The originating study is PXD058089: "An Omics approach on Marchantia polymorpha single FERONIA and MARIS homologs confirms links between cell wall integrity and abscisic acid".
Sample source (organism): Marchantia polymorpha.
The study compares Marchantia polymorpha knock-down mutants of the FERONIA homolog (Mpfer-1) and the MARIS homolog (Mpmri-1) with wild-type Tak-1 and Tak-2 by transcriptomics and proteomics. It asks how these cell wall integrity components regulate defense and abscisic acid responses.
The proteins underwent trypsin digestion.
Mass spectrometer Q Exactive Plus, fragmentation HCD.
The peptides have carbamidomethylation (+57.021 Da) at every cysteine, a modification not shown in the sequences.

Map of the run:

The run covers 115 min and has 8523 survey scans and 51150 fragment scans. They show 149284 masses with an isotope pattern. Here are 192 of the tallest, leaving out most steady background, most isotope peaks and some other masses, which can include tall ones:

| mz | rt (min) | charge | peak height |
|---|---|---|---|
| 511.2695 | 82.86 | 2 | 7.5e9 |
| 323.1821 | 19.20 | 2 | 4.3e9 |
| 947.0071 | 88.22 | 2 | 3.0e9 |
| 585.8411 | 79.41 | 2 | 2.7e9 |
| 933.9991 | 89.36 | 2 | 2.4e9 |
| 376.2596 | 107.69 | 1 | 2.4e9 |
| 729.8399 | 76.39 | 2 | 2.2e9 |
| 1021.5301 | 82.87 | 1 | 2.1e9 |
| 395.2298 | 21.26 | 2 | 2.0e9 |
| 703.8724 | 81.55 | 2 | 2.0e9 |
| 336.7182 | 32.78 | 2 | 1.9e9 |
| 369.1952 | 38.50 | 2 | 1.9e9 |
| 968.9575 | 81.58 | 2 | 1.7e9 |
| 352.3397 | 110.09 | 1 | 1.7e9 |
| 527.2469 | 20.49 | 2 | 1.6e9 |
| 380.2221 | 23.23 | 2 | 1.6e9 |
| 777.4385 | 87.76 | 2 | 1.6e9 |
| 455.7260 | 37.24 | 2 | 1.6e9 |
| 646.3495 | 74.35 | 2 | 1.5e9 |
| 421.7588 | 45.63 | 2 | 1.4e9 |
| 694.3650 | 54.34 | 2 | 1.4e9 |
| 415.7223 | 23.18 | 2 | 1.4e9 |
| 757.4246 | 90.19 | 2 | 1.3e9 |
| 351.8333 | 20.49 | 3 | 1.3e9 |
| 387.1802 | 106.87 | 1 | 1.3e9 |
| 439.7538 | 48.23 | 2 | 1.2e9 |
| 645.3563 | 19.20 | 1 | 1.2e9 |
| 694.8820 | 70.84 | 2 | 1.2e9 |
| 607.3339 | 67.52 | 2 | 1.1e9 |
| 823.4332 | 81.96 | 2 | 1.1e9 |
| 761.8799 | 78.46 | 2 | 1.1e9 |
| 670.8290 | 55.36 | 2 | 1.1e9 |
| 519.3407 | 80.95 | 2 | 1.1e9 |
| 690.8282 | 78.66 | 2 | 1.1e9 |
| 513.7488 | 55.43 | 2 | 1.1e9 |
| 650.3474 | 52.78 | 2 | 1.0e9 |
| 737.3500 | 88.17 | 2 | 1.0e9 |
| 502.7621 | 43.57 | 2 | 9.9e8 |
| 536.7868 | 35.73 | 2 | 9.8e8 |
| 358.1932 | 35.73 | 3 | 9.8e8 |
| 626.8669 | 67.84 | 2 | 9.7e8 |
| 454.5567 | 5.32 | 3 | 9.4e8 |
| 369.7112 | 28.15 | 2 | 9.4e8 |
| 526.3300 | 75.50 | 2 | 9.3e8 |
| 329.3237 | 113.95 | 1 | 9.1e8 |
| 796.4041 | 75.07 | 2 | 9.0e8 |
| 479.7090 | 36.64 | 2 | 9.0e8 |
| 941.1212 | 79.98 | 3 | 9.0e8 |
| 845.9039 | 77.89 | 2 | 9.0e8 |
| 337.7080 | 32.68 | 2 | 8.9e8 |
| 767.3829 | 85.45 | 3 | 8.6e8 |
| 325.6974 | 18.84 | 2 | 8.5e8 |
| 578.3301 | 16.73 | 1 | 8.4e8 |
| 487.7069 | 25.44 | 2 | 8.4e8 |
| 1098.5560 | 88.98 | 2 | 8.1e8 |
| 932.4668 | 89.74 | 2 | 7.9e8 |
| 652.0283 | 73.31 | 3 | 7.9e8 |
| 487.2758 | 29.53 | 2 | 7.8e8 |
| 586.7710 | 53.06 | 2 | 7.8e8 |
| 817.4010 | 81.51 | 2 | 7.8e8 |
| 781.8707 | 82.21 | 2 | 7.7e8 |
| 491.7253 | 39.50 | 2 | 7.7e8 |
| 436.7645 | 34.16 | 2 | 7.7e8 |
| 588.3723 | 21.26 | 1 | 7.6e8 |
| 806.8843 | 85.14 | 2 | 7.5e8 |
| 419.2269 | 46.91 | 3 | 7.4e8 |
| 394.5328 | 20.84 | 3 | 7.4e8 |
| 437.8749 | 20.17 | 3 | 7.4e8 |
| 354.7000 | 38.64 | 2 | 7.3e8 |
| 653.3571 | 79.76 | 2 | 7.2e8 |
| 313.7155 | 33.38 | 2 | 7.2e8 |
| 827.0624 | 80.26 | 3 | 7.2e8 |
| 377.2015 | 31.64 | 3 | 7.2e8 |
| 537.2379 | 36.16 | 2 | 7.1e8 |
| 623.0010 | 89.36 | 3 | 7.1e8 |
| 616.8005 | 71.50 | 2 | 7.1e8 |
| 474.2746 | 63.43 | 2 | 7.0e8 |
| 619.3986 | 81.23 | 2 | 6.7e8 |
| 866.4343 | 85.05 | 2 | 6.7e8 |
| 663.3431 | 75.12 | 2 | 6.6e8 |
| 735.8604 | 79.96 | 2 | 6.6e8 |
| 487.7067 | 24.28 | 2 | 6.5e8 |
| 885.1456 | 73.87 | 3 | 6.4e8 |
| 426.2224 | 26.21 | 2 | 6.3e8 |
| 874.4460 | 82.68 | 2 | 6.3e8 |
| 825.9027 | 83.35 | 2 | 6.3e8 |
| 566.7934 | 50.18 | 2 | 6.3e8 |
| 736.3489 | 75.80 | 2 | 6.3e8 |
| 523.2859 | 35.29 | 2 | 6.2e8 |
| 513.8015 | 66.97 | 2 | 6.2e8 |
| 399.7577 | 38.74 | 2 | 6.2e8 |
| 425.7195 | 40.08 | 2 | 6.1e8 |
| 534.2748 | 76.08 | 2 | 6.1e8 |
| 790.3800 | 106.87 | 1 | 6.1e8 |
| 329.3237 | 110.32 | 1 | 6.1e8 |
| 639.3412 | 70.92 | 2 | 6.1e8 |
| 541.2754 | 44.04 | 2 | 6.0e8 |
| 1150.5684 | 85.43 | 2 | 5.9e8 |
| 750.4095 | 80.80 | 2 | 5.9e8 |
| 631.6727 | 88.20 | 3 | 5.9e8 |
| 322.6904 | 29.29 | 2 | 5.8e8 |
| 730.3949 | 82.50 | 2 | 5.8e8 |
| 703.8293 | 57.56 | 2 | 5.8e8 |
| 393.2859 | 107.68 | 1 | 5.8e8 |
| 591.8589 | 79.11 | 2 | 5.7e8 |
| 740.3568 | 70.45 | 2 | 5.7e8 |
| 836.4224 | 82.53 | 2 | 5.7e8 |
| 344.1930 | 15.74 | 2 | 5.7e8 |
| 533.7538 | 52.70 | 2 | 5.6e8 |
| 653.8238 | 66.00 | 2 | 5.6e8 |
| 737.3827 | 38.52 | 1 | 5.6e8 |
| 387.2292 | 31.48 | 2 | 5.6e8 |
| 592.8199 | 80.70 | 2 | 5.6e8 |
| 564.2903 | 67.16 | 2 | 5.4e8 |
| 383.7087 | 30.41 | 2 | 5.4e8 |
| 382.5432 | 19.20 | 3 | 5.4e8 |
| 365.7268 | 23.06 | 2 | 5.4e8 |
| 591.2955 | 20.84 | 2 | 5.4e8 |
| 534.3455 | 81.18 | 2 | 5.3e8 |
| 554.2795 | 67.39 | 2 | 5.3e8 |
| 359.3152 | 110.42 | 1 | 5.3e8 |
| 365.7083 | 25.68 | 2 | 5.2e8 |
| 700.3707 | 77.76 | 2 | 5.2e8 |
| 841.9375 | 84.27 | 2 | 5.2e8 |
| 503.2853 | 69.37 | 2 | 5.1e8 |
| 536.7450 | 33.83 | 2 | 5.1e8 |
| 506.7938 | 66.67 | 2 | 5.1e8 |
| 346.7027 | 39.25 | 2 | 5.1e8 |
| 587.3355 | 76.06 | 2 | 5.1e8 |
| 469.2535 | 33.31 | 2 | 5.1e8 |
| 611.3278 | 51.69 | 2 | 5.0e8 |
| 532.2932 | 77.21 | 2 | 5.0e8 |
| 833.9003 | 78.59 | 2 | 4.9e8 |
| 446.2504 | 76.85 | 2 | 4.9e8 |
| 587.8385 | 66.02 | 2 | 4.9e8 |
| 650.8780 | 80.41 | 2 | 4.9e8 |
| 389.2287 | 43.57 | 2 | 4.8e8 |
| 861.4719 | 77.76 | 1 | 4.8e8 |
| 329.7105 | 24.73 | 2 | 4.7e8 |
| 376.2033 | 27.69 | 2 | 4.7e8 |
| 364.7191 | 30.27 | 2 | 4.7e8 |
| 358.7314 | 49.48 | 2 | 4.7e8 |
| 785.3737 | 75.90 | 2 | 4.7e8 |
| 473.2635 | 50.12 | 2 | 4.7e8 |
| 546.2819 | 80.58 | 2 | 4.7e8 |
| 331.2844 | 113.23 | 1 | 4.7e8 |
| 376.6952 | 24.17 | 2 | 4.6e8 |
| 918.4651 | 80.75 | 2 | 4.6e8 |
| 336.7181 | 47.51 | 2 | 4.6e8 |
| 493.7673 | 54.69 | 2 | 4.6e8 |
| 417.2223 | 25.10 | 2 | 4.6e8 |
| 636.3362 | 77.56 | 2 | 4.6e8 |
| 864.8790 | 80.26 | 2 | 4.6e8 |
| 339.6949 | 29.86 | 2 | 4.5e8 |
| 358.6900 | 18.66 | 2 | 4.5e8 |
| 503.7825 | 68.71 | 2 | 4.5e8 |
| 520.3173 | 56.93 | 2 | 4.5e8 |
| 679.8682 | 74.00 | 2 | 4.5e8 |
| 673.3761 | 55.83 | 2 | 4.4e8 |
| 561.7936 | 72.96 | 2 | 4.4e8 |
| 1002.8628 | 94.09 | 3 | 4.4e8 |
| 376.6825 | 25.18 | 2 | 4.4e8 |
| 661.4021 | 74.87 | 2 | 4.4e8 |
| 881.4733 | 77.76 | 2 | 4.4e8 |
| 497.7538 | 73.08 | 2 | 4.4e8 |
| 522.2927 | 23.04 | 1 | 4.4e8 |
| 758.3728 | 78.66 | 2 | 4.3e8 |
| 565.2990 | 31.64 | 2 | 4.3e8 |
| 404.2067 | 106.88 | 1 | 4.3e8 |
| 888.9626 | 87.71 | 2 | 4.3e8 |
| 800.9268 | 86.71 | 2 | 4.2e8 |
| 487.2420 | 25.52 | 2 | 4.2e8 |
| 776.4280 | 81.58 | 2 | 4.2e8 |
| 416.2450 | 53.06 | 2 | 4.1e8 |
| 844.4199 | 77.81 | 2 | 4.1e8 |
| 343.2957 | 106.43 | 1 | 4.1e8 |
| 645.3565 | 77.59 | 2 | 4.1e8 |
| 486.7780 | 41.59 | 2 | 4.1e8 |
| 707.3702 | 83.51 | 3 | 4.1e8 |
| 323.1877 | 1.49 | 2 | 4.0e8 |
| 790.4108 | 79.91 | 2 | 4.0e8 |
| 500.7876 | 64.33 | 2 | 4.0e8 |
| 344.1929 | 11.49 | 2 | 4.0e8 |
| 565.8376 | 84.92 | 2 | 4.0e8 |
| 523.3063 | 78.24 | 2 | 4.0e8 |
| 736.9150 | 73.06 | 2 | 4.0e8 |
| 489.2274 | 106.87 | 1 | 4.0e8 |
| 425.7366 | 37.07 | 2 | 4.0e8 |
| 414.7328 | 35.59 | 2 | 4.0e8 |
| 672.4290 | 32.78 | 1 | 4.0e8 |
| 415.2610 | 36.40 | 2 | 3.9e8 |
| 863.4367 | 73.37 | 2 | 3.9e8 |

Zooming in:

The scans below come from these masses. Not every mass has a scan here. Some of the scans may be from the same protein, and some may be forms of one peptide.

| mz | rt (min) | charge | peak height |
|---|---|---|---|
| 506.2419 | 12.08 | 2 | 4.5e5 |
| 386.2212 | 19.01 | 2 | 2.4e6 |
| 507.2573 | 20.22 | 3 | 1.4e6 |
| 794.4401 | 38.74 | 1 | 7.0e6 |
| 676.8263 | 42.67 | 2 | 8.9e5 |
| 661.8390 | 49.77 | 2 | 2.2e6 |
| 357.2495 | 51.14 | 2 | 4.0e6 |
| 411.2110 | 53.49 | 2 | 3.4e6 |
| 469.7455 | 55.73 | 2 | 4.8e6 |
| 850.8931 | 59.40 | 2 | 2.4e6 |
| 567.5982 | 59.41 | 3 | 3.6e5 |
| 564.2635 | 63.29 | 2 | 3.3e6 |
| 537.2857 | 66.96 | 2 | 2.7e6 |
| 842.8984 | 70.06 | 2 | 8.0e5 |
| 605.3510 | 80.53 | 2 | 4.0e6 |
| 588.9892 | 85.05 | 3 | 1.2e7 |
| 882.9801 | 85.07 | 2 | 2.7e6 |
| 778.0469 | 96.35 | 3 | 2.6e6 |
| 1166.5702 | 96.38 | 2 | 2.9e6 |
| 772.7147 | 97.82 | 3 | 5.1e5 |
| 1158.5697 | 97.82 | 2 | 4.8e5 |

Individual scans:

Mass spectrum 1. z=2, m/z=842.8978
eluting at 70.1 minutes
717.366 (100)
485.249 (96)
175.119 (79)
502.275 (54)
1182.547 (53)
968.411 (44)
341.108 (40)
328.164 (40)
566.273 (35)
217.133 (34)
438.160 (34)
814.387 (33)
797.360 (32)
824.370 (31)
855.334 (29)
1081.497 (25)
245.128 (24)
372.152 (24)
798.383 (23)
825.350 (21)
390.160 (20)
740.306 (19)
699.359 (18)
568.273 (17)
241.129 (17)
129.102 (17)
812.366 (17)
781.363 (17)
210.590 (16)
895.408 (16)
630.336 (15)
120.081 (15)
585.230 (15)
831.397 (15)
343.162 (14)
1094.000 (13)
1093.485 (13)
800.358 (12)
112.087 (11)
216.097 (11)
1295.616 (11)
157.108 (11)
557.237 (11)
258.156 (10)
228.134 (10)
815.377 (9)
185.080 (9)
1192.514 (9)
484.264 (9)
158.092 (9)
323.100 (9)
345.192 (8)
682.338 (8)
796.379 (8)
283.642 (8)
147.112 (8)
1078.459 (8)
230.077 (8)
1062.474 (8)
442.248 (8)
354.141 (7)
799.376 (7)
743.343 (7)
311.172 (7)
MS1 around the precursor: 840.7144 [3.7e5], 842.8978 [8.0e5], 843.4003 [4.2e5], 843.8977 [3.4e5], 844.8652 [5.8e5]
Peak assignments:
| m/z | ion |
|---|---|
| 147.11 | y1 |
| 740.31 | y7 |
| 855.33 | y8 |
| 968.41 | y9 |
| 1081.50 | y10 |
| 1182.55 | y11 |
| 1295.62 | y12 |
| 799.38 | y15++ |
| 390.16 | b4 |
| 717.37 | b7 |
| 129.10 | y1-H2O |
| 372.15 | b4-H2O |
| 699.36 | b7-H2O |
Proposed peptide: SSNTLTIIDSGCGMTK
Certainty: confident, 99%
Source protein: Histidine kinase/HSP90-like ATPase domain-containing protein (AXG93_4689s1050, A0A176WK91)

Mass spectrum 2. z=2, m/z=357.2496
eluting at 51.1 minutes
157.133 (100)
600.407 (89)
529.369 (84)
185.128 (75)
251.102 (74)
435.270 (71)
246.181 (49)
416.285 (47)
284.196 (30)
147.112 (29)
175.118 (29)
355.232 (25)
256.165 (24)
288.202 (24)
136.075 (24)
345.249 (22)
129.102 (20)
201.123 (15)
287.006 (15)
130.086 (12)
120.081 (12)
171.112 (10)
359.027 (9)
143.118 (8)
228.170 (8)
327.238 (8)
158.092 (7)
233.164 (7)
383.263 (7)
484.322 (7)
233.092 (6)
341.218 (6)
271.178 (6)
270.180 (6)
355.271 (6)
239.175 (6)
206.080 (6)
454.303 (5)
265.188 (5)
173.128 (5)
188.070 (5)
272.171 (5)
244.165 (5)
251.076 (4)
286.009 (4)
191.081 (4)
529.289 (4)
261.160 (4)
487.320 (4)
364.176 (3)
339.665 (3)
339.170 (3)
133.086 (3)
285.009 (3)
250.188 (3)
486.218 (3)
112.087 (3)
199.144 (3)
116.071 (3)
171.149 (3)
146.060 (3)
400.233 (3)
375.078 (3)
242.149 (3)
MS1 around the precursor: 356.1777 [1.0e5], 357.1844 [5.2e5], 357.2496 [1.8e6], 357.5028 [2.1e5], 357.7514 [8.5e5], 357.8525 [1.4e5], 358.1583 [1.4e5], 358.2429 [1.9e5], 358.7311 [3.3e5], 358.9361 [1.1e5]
Peak assignments:
| m/z | ion |
|---|---|
| 147.11 | y1 |
| 246.18 | y2 |
| 345.25 | y3 |
| 416.29 | y4 |
| 529.37 | y5 |
| 265.19 | y5++ |
| 600.41 | y6 |
| 185.13 | b2 |
| 129.10 | y1-H2O |
| 130.09 | y1-NH3 |
| 228.17 | y2-H2O |
| 327.24 | y3-H2O |
| 157.13 | a2 |
| 143.12 | AV-CO internal |
| 171.11 | AV internal |
| 171.15 | VV-CO internal |
| 199.14 | VV internal |
| 256.17 | AIA internal |
| 270.18 | AVV internal |
| 284.20 | IAV internal |
| 355.23 | AIAV internal |
| 383.26 | IAVV internal |
Proposed peptide: LAIAVVK
Certainty: confident, 99%
Source protein: DUF7906 domain-containing protein (AXG93_745s1040, A0A176VSH4)

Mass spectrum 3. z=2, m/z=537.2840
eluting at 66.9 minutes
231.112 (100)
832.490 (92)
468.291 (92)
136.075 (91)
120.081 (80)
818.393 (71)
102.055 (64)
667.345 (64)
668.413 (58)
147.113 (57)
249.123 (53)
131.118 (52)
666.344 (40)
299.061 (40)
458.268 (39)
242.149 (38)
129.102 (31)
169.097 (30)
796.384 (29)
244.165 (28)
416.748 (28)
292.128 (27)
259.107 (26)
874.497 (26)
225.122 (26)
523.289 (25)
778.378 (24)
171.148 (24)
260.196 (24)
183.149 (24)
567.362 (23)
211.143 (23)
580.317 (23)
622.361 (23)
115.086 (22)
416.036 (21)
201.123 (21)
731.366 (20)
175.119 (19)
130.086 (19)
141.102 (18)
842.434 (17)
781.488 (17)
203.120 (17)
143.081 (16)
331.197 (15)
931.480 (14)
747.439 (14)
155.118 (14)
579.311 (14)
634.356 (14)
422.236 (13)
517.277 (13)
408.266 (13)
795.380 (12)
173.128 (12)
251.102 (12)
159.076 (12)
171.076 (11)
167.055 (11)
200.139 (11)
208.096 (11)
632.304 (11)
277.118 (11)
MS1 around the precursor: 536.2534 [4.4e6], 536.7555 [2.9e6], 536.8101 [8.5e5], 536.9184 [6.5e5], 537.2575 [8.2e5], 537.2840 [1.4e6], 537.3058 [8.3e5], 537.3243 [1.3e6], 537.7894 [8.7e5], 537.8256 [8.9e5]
Peak assignments:
| m/z | ion |
|---|---|
| 147.11 | y1 |
| 244.17 | y2 |
| 331.20 | y3 |
| 517.28 | y4 |
| 632.30 | y5 |
| 731.37 | y6 |
| 818.39 | y7 |
| 931.48 | y8 |
| 143.08 | b2 |
| 129.10 | y1-H2O |
| 130.09 | y1-NH3 |
| 115.09 | a2 |
Proposed peptide: AAISVDWSPK
Certainty: fairly confident, 90%
Source protein: Actin-related protein 2/3 complex subunit (Mp_4g20510, A0AAF6BBZ8)

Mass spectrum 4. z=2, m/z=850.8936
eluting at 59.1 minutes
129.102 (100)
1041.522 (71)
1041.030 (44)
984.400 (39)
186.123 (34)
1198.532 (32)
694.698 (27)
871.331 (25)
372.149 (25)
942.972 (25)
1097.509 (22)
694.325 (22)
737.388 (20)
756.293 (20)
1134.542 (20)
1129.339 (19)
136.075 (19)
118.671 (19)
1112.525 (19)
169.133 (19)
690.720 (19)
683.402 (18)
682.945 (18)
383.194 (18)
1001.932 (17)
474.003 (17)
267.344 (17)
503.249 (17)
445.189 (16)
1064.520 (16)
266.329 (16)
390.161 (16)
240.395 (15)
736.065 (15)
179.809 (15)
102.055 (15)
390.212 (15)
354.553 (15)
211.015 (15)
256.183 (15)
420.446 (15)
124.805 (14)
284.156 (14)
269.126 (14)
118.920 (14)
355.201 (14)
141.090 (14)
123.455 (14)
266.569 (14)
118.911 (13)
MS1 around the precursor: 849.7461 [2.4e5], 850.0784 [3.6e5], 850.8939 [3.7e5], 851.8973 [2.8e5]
Against scan 1, this peptide measures about 15.99 Da heavier. The peaks in common include scan 1's b4. Moved by the same mass: scan 1's y7 to 756.29, y8 to 871.33, y9 to 984.40, y10 to 1097.51, y11 to 1198.53.
Peak assignments:
| m/z | ion |
|---|---|
| 756.29 | y7 |
| 871.33 | y8 |
| 984.40 | y9 |
| 1097.51 | y10 |
| 1198.53 | y11 |
| 390.16 | b4 |
| 503.25 | b5 |
| 129.10 | y1-H2O |
| 1134.54 | y11-CH4SO |
| 372.15 | b4-H2O |
Proposed peptide: SSNTLTIIDSGCGM(ox)TK
Certainty: fairly confident, 90%
Source protein: Histidine kinase/HSP90-like ATPase domain-containing protein (AXG93_4689s1050, A0A176WK91)

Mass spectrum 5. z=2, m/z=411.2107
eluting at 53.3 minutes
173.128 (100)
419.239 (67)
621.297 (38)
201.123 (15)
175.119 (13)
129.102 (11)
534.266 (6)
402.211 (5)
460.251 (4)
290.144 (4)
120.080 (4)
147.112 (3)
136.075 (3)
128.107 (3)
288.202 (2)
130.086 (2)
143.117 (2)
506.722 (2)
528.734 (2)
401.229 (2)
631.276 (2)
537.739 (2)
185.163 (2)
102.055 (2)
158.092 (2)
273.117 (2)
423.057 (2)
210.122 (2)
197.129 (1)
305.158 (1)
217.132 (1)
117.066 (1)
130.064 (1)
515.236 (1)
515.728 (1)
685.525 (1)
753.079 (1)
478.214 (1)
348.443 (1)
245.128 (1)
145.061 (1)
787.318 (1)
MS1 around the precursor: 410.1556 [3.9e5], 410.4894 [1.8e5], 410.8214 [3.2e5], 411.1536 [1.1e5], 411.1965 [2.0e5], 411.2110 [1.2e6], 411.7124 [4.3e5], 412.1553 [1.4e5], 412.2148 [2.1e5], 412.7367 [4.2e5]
Peak assignments:
| m/z | ion |
|---|---|
| 175.12 | y1 |
| 419.24 | y3 |
| 534.27 | y4 |
| 621.30 | y5 |
| 201.12 | b2 |
| 158.09 | y1-NH3 |
| 305.16 | y2-NH3 |
| 401.23 | y3-H2O |
| 173.13 | a2 |
| 217.13 | PF-CO internal |
| 245.13 | PF internal |
| 120.08 | immonium F |
Proposed peptide: SLSDPFR
Certainty: fairly confident, 95%
Source protein: Pathogen-related protein (AXG93_2623s1010, A0A176VDQ5)

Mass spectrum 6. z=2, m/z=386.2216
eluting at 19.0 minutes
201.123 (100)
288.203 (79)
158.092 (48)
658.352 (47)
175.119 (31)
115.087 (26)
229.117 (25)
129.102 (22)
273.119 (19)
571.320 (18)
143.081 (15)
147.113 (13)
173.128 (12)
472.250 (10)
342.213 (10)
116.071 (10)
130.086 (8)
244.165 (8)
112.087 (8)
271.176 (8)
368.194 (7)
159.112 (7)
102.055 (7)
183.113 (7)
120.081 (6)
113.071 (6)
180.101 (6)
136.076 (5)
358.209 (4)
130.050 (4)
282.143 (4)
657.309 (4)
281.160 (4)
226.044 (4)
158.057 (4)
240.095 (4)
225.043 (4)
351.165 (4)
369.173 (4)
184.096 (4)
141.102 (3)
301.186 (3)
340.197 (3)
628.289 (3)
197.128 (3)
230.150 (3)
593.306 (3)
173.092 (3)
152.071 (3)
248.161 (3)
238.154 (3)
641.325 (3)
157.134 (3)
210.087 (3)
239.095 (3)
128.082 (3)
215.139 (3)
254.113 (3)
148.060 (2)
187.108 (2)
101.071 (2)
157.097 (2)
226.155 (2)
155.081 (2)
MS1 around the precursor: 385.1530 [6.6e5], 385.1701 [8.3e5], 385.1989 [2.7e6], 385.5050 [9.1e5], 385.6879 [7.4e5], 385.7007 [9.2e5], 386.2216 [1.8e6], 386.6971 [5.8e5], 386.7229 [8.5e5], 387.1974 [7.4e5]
Peak assignments:
| m/z | ion |
|---|---|
| 147.11 | y1 |
| 244.17 | y2 |
| 301.19 | y3 |
| 358.21 | y4 |
| 472.25 | y5 |
| 571.32 | y6 |
| 658.35 | y7 |
| 201.12 | b2 |
| 129.10 | y1-H2O |
| 130.09 | y1-NH3 |
| 226.16 | y2-H2O |
| 340.20 | y4-H2O |
| 641.33 | y7-NH3 |
| 183.11 | b2-H2O |
| 173.13 | a2 |
Proposed peptide: ISVNGGPK
Certainty: confident, 99%
Source protein: Pathogen-related protein (AXG93_2623s1010, A0A176VDQ5)

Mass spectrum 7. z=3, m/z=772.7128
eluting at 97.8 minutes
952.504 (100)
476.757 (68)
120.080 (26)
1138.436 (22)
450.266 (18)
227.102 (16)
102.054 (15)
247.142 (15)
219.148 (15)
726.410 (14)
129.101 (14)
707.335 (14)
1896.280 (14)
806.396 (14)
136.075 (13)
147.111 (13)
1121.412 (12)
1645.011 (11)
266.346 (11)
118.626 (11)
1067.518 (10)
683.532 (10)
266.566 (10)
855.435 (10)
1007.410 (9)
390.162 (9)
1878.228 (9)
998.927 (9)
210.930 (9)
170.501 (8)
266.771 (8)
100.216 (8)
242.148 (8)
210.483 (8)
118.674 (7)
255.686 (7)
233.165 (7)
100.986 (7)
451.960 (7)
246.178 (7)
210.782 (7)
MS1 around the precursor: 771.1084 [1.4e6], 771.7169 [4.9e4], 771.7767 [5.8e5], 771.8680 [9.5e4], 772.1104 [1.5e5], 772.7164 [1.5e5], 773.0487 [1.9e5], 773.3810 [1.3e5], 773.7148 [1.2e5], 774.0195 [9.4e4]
Peak assignments:
| m/z | ion |
|---|---|
| 147.11 | y1 |
| 246.18 | y2 |
| 450.27 | y4 |
| 726.41 | y6 |
| 952.50 | y8 |
| 476.76 | y8++ |
| 247.14 | b2 |
| 1138.44 | b9 |
| 129.10 | y1-H2O |
| 1121.41 | b9-NH3 |
| 219.15 | a2 |
| 227.10 | PE internal |
| 390.16 | PEY internal |
| 707.34 | PEYLGF internal |
| 102.05 | immonium E |
| 120.08 | immonium F |
| 136.08 | immonium Y |
Proposed peptide: VFIMDNCEELIPEYLGFVK
Certainty: fairly confident, 90%
Source protein: Histidine kinase/HSP90-like ATPase domain-containing protein (AXG93_4689s1050, A0A176WK91)

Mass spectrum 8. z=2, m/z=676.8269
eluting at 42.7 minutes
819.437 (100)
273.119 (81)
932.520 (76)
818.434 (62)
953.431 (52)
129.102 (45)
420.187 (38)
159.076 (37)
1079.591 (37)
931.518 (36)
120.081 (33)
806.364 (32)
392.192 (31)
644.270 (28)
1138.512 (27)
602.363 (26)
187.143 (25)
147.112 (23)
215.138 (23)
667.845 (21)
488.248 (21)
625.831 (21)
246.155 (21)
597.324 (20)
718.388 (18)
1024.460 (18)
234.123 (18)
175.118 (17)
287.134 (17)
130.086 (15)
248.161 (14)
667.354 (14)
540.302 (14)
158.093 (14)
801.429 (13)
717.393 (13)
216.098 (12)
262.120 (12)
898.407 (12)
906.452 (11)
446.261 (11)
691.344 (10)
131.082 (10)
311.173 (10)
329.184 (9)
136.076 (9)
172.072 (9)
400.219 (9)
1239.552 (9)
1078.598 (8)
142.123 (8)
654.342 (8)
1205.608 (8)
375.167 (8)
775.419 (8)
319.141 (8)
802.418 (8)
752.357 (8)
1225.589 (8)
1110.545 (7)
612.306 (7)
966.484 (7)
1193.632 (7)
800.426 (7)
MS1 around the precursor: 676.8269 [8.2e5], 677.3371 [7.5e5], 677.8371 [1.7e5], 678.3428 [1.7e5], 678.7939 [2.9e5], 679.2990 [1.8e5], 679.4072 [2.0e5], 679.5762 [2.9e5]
Peak assignments:
| m/z | ion |
|---|---|
| 175.12 | y1 |
| 246.16 | y2 |
| 806.36 | y7 |
| 953.43 | y8 |
| 1024.46 | y9 |
| 1138.51 | y10 |
| 1239.55 | y11 |
| 215.14 | b2 |
| 329.18 | b3 |
| 400.22 | b4 |
| 158.09 | y1-NH3 |
| 311.17 | b3-H2O |
| 187.14 | a2 |
| 287.13 | TNA internal |
| 120.08 | immonium F |
Proposed peptide: ITNAFENTTDAR
Certainty: confident, 99%
Source protein: Mitogen-activated protein kinase (AXG93_1433s1200, A0A176WA90)

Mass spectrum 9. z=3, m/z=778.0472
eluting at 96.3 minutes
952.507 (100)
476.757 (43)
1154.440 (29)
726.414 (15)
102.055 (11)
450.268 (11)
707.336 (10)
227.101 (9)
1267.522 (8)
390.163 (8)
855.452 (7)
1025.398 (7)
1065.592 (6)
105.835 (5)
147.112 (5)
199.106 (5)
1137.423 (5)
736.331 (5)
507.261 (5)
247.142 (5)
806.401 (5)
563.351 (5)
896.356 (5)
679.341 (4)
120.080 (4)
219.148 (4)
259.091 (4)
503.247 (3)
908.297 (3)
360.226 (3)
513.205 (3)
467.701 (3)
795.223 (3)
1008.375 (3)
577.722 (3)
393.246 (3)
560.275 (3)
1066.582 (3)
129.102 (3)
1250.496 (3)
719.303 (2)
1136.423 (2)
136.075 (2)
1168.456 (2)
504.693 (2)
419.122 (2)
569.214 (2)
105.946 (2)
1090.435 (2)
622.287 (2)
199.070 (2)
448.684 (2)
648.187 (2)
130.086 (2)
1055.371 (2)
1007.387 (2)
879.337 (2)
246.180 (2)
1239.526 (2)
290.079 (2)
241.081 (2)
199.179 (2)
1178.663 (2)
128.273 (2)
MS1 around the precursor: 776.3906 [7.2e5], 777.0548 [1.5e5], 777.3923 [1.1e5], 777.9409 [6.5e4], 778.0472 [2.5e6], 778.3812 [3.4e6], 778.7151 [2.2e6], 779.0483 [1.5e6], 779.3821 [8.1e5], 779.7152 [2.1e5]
Relative to scan 7, the neutral mass is about 16.00 Da heavier. Shared peaks include scan 7's b2, y1, y2, y4, y6, y8 and y8++. Shifted by that mass: that scan's b9 to 1154.44.
Peak assignments:
| m/z | ion |
|---|---|
| 147.11 | y1 |
| 246.18 | y2 |
| 393.25 | y3 |
| 450.27 | y4 |
| 563.35 | y5 |
| 726.41 | y6 |
| 855.45 | y7 |
| 952.51 | y8 |
| 476.76 | y8++ |
| 1065.59 | y9 |
| 1178.66 | y10 |
| 247.14 | b2 |
| 360.23 | b3 |
| 507.26 | b4 |
| 622.29 | b5 |
| 736.33 | b6 |
| 896.36 | b7 |
| 1025.40 | b8 |
| 1154.44 | b9 |
| 1267.52 | b10 |
| 129.10 | y1-H2O |
| 130.09 | y1-NH3 |
| 719.30 | b6-NH3 |
| 879.34 | b7-NH3 |
| 1007.39 | b8-H2O |
| 1008.38 | b8-NH3 |
| 1136.42 | b9-H2O |
| 1137.42 | b9-NH3 |
| 1250.50 | b10-NH3 |
| 219.15 | a2 |
| 1239.53 | a10 |
| 199.11 | PE-CO internal |
| 227.10 | PE internal |
| 241.08 | EE-H2O internal |
| 259.09 | EE internal |
| 290.08 | CE internal |
| 390.16 | PEY internal |
| 419.12 | CEE internal |
| 503.25 | IPEY internal |
| 707.34 | PEYLGF internal |
| 102.06 | immonium E |
| 120.08 | immonium F |
| 136.08 | immonium Y |
Proposed peptide: VFIM(ox)DNCEELIPEYLGFVK
Certainty: confident, 99%
Source protein: Histidine kinase/HSP90-like ATPase domain-containing protein (AXG93_4689s1050, A0A176WK91)

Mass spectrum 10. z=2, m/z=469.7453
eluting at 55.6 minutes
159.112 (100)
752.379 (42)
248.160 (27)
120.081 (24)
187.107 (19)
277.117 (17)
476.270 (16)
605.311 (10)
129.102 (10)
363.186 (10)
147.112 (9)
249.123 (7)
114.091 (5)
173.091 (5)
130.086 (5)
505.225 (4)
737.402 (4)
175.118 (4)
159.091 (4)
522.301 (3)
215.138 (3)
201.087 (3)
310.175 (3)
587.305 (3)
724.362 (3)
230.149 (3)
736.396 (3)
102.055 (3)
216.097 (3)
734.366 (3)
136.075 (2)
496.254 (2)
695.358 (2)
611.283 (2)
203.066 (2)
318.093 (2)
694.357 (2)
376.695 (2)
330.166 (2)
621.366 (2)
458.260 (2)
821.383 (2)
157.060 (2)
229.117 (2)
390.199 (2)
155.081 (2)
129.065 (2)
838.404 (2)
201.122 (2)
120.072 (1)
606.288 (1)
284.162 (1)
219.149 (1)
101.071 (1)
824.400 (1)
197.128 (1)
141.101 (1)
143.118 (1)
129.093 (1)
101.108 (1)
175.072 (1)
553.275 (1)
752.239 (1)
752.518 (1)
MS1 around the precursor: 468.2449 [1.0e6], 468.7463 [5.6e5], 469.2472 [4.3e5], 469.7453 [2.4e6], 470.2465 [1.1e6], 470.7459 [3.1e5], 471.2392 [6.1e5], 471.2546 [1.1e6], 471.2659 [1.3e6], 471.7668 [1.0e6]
Peak assignments:
| m/z | ion |
|---|---|
| 147.11 | y1 |
| 248.16 | y2 |
| 363.19 | y3 |
| 476.27 | y4 |
| 605.31 | y5 |
| 752.38 | y6 |
| 376.70 | y6++ |
| 187.11 | b2 |
| 129.10 | y1-H2O |
| 130.09 | y1-NH3 |
| 230.15 | y2-H2O |
| 458.26 | y4-H2O |
| 587.31 | y5-H2O |
| 734.37 | y6-H2O |
| 159.11 | a2 |
| 201.12 | ID-CO internal |
| 229.12 | ID internal |
| 249.12 | FE-CO internal |
| 277.12 | FE internal |
| 330.17 | IDT internal |
| 390.20 | FEI internal |
| 505.23 | FEID internal |
| 101.11 | immonium K |
| 102.06 | immonium E |
| 120.08 | immonium F |
Proposed peptide: SVFEIDTK
Certainty: confident, 99%
Source protein: Mitogen-activated protein kinase (AXG93_1433s1200, A0A176WA90)

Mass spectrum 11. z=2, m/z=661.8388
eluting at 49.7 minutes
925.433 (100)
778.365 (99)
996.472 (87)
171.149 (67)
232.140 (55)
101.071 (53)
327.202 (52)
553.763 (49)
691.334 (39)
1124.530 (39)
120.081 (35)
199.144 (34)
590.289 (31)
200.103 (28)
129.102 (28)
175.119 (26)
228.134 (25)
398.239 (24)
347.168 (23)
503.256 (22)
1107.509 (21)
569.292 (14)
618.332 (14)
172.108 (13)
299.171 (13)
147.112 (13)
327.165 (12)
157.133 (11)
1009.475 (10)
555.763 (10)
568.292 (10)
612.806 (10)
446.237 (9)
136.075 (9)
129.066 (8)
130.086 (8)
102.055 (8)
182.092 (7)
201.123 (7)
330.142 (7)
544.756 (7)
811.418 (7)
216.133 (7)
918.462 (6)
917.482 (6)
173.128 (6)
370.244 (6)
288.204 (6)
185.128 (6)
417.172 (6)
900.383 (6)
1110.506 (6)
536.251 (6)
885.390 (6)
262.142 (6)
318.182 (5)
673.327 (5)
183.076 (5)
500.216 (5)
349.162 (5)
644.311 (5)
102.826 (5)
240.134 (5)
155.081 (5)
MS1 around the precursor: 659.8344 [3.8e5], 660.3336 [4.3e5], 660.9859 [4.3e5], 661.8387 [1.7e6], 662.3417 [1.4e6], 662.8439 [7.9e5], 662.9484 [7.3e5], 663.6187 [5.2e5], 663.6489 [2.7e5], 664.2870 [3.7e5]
Peak assignments:
| m/z | ion |
|---|---|
| 175.12 | y1 |
| 232.14 | y2 |
| 347.17 | y3 |
| 446.24 | y4 |
| 503.26 | y5 |
| 590.29 | y6 |
| 691.33 | y7 |
| 778.37 | y8 |
| 925.43 | y9 |
| 996.47 | y10 |
| 1124.53 | y11 |
| 199.14 | b2 |
| 327.20 | b3 |
| 398.24 | b4 |
| 330.14 | y3-NH3 |
| 673.33 | y7-H2O |
| 1107.51 | y11-NH3 |
| 553.76 | y11-H2O++ |
| 171.15 | a2 |
| 370.24 | a4 |
| 172.11 | QA-CO internal |
| 200.10 | QA internal |
| 228.13 | VQ internal |
| 299.17 | VQA internal |
| 101.07 | immonium Q |
| 120.08 | immonium F |
Proposed peptide: VVQAFSTSGVDGR
Certainty: confident, 99%
Source protein: Actin-related protein 2/3 complex subunit (Mp_4g20510, A0AAF6BBZ8)

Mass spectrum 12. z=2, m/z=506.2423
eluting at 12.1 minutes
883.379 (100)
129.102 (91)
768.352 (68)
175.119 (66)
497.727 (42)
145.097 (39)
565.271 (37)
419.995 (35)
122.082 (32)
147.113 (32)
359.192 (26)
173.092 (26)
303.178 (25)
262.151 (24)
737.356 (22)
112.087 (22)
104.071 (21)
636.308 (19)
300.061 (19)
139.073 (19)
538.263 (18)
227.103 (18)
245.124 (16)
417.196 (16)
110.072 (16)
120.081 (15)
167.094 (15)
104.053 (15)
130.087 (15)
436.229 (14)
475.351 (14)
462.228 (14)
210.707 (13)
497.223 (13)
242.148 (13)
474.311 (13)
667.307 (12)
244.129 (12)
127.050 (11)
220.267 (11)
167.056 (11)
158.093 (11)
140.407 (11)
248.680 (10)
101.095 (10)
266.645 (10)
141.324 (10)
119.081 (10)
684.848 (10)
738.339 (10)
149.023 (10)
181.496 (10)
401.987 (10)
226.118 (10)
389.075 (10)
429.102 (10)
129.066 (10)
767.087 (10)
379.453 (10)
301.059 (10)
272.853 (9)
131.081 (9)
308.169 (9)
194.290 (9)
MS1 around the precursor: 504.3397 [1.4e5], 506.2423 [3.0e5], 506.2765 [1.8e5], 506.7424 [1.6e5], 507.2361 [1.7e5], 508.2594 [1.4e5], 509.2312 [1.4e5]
Peak assignments:
| m/z | ion |
|---|---|
| 175.12 | y1 |
| 538.26 | y4 |
| 667.31 | y5 |
| 768.35 | y6 |
| 883.38 | y7 |
| 244.13 | b2 |
| 158.09 | y1-NH3 |
| 226.12 | b2-H2O |
| 227.10 | b2-NH3 |
| 497.73 | p-NH3++ |
| 112.09 | immonium R-NH3 |
| 120.08 | immonium F |
Proposed peptide: KDTEESFR
Certainty: confident, 99%
Source protein: DUF7906 domain-containing protein (AXG93_745s1040, A0A176VSH4)

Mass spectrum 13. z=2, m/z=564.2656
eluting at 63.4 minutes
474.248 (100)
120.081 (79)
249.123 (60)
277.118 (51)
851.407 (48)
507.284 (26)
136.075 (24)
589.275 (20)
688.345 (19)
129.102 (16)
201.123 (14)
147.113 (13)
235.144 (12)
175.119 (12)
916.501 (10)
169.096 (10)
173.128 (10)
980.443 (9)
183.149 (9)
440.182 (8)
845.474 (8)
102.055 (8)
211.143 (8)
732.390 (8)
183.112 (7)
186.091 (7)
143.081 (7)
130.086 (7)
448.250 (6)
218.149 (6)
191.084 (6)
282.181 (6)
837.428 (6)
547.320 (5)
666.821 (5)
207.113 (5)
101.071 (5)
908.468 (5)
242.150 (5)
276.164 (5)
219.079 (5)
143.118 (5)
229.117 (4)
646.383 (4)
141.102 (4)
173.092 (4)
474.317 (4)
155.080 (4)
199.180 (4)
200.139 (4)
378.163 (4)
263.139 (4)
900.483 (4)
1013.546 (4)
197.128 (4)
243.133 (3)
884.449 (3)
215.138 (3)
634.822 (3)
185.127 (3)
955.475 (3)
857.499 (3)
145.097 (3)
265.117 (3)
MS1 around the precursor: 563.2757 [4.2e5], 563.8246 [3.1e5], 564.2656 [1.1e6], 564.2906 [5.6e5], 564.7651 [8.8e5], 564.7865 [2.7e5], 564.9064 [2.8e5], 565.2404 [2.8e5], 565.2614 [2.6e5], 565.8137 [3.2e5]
Peak assignments:
| m/z | ion |
|---|---|
| 175.12 | y1 |
| 474.25 | y4 |
| 589.28 | y5 |
| 688.35 | y6 |
| 851.41 | y7 |
| 980.44 | y8 |
| 277.12 | b2 |
| 440.18 | b3 |
| 229.12 | y4-NH3++ |
| 249.12 | a2 |
| 141.10 | PA-CO internal |
| 169.10 | PA internal |
| 235.14 | YV-CO internal |
| 263.14 | YV internal |
| 378.16 | YVD internal |
| 102.06 | immonium E |
| 120.08 | immonium F |
| 136.08 | immonium Y |
Proposed peptide: FEYVDPAMR
Certainty: confident, 99%
Source protein: DUF7906 domain-containing protein (AXG93_745s1040, A0A176VSH4)

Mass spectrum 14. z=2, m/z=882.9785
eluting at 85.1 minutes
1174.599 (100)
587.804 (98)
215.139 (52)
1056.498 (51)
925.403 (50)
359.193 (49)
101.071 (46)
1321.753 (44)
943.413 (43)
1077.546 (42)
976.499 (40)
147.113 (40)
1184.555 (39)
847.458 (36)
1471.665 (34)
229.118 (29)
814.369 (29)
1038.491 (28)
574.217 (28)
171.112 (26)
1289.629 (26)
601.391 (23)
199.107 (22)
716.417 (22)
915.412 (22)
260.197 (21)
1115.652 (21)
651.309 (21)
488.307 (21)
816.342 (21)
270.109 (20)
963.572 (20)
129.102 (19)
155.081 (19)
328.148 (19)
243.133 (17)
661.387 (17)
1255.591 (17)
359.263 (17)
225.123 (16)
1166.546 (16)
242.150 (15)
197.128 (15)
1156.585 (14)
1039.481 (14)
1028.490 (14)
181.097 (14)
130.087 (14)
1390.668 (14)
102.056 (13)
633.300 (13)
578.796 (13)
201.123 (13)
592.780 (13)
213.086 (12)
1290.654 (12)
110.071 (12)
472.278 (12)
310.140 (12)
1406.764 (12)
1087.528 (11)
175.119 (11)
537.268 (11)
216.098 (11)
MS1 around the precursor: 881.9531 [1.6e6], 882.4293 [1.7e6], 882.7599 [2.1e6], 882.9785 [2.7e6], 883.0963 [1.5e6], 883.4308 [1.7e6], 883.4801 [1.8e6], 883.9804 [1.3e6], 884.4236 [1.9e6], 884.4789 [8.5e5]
Peak assignments:
| m/z | ion |
|---|---|
| 147.11 | y1 |
| 359.19 | y3 |
| 472.28 | y4 |
| 1321.75 | y11 |
| 229.12 | b2 |
| 1406.76 | b12 |
| 129.10 | y1-H2O |
| 130.09 | y1-NH3 |
| 201.12 | a2 |
| 101.07 | immonium Q |
| 102.06 | immonium E |
| 110.07 | immonium H |
Proposed peptide: LDSQPELFIHIIPDK
Certainty: fairly confident, 90%
Source protein: Histidine kinase/HSP90-like ATPase domain-containing protein (AXG93_4689s1050, A0A176WK91)
Likely co-fragmented peptide: ELDGVHYELQATDPTEMDIEVIK, 3+, precursor 882.43. Ions: b2 243.13, y2 260.20, y3 359.26, y4 488.31, y5 601.39, b6 651.31, y6 716.42, b7 814.37, y7 847.46, b8 943.41, y8 976.50, b9 1056.50, y9 1077.55, y10 1174.60, b10 1184.56, b11 1255.59, y11 1289.63, b13 1471.67

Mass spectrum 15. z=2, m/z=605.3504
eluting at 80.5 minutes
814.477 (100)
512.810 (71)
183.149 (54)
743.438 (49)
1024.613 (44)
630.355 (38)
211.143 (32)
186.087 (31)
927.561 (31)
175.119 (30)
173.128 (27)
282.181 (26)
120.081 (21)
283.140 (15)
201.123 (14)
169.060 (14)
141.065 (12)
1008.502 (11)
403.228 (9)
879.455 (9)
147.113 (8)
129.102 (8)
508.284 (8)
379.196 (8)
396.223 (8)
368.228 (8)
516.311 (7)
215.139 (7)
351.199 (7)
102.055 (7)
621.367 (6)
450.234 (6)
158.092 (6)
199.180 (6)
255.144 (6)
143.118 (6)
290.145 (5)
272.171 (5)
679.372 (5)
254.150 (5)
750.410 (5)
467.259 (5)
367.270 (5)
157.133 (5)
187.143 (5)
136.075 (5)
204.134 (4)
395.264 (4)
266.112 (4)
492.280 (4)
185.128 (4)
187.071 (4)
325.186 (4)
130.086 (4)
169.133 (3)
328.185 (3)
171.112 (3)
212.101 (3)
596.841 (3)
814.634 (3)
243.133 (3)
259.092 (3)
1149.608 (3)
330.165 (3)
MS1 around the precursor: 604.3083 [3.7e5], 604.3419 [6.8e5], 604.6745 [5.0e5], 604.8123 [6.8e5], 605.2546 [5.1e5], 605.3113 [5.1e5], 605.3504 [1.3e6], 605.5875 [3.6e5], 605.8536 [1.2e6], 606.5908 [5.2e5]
Peak assignments:
| m/z | ion |
|---|---|
| 175.12 | y1 |
| 290.15 | y2 |
| 403.23 | y3 |
| 516.31 | y4 |
| 630.36 | y5 |
| 743.44 | y6 |
| 814.48 | y7 |
| 927.56 | y8 |
| 1024.61 | y9 |
| 512.81 | y9++ |
| 186.09 | b2 |
| 283.14 | b3 |
| 396.22 | b4 |
| 467.26 | b5 |
| 169.06 | b2-NH3 |
| 266.11 | b3-NH3 |
| 379.20 | b4-NH3 |
| 450.23 | b5-NH3 |
| 158.09 | a2 |
| 255.14 | a3 |
| 368.23 | a4 |
| 596.84 | p-NH3++ |
| 157.13 | LA-CO internal |
| 183.15 | PL-CO internal |
| 185.13 | LA internal |
| 211.14 | PL internal |
| 212.10 | NP internal |
| 282.18 | PLA internal |
| 325.19 | NPL internal |
| 395.26 | PLAI internal |
Proposed peptide: ANPLAINLIDR
Certainty: confident, 99%
Source protein: Mitogen-activated protein kinase (AXG93_1433s1200, A0A176WA90)
Likely co-fragmented peptide: SLEEELSFVR, 2+, precursor 604.81. Ions: b2 201.12, b3 330.17, y4 508.28, y5 621.37, y6 750.41, y7 879.46, y8 1008.50

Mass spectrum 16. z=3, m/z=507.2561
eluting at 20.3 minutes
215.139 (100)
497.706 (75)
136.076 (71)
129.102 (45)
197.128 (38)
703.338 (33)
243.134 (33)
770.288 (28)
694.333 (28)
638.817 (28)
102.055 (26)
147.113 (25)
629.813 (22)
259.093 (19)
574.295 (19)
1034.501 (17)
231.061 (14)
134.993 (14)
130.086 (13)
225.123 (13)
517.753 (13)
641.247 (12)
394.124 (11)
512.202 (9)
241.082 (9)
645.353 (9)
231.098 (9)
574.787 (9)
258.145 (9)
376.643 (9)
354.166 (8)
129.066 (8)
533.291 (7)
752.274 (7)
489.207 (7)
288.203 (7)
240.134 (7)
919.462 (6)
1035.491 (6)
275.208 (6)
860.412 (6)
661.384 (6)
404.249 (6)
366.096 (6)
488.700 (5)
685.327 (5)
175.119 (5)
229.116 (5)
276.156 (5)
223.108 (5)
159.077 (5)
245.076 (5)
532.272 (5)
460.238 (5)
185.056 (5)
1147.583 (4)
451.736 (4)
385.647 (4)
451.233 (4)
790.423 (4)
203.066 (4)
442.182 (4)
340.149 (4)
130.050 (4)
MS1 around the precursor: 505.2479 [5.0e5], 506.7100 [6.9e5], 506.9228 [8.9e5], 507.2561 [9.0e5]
Peak assignments:
| m/z | ion |
|---|---|
| 147.11 | y1 |
| 276.16 | y2 |
| 404.25 | y3 |
| 533.29 | y4 |
| 661.38 | y5 |
| 790.42 | y6 |
| 919.46 | y7 |
| 460.24 | y7++ |
| 1034.50 | y8 |
| 517.75 | y8++ |
| 1147.58 | y9 |
| 574.30 | y9++ |
| 638.82 | y10++ |
| 703.34 | y11++ |
| 243.13 | b2 |
| 129.10 | y1-H2O |
| 130.09 | y1-NH3 |
| 258.15 | y2-H2O |
| 451.23 | y7-H2O++ |
| 629.81 | y10-H2O++ |
| 694.33 | y11-H2O++ |
| 225.12 | b2-H2O |
| 354.17 | b3-H2O |
| 215.14 | a2 |
| 229.12 | ID internal |
| 231.10 | EE-CO internal |
| 241.08 | EE-H2O internal |
| 245.08 | DE internal |
| 259.09 | EE internal |
| 102.06 | immonium E |
| 451.74 | y7-H2O++ M+1 |
Proposed peptide: IEEIDEEKEKEK as its M+1 isotope
Certainty: confident, 99%
Source protein: Histidine kinase/HSP90-like ATPase domain-containing protein (AXG93_4689s1050, A0A176WK91)

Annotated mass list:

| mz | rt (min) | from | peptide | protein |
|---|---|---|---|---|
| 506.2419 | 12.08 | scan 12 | KDTEESFR | DUF7906 domain-containing protein (A0A176VSH4) |
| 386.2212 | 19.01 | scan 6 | ISVNGGPK | Pathogen-related protein (A0A176VDQ5) |
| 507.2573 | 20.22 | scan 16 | IEEIDEEKEKEK as its M+1 isotope | Histidine kinase/HSP90-like ATPase domain-containing protein (A0A176WK91) |
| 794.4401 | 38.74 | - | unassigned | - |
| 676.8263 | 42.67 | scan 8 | ITNAFENTTDAR | Mitogen-activated protein kinase (A0A176WA90) |
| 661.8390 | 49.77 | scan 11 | VVQAFSTSGVDGR | Actin-related protein 2/3 complex subunit (A0AAF6BBZ8) |
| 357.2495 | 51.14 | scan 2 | LAIAVVK | DUF7906 domain-containing protein (A0A176VSH4) |
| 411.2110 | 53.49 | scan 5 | SLSDPFR | Pathogen-related protein (A0A176VDQ5) |
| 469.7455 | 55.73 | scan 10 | SVFEIDTK | Mitogen-activated protein kinase (A0A176WA90) |
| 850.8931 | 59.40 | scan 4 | SSNTLTIIDSGCGM(ox)TK | Histidine kinase/HSP90-like ATPase domain-containing protein (A0A176WK91) |
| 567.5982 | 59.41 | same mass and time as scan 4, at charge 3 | SSNTLTIIDSGCGM(ox)TK | Histidine kinase/HSP90-like ATPase domain-containing protein (A0A176WK91) |
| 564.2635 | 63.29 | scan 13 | FEYVDPAMR | DUF7906 domain-containing protein (A0A176VSH4) |
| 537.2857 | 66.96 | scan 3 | AAISVDWSPK | Actin-related protein 2/3 complex subunit (A0AAF6BBZ8) |
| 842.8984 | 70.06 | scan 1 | SSNTLTIIDSGCGMTK | Histidine kinase/HSP90-like ATPase domain-containing protein (A0A176WK91) |
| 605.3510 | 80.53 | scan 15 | ANPLAINLIDR | Mitogen-activated protein kinase (A0A176WA90) |
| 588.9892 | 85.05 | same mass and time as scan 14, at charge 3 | LDSQPELFIHIIPDK | Histidine kinase/HSP90-like ATPase domain-containing protein (A0A176WK91) |
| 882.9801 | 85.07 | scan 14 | LDSQPELFIHIIPDK | Histidine kinase/HSP90-like ATPase domain-containing protein (A0A176WK91) |
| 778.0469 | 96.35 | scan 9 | VFIM(ox)DNCEELIPEYLGFVK | Histidine kinase/HSP90-like ATPase domain-containing protein (A0A176WK91) |
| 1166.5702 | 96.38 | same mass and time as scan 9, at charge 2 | VFIM(ox)DNCEELIPEYLGFVK | Histidine kinase/HSP90-like ATPase domain-containing protein (A0A176WK91) |
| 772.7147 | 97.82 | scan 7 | VFIMDNCEELIPEYLGFVK | Histidine kinase/HSP90-like ATPase domain-containing protein (A0A176WK91) |
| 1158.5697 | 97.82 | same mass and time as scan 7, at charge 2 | VFIMDNCEELIPEYLGFVK | Histidine kinase/HSP90-like ATPase domain-containing protein (A0A176WK91) |

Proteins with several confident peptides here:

- Scans 1, 4, 7, 9, 14 and 16: 4 peptides of Histidine kinase/HSP90-like ATPase domain-containing protein (AXG93_4689s1050, A0A176WK91). These scans cover residues 63-93, 239-250 and 343-361 of its 703 residues.
- Scans 2, 12 and 13: 3 peptides of DUF7906 domain-containing protein (AXG93_745s1040, A0A176VSH4). These scans cover residues 321-328, 349-357 and 416-422 of its 828 residues.
- Scans 3 and 11: 2 peptides of Actin-related protein 2/3 complex subunit (Mp_4g20510, A0AAF6BBZ8). These scans cover residues 103-112 and 361-373 of its 391 residues.
- Scans 5 and 6: 2 peptides of Pathogen-related protein (AXG93_2623s1010, A0A176VDQ5). These scans cover residues 18-24 and 99-106 of its 252 residues.
- Scans 8, 10 and 15: 3 peptides of Mitogen-activated protein kinase (AXG93_1433s1200, A0A176WA90). These scans cover residues 24-31, 63-74 and 288-298 of its 369 residues.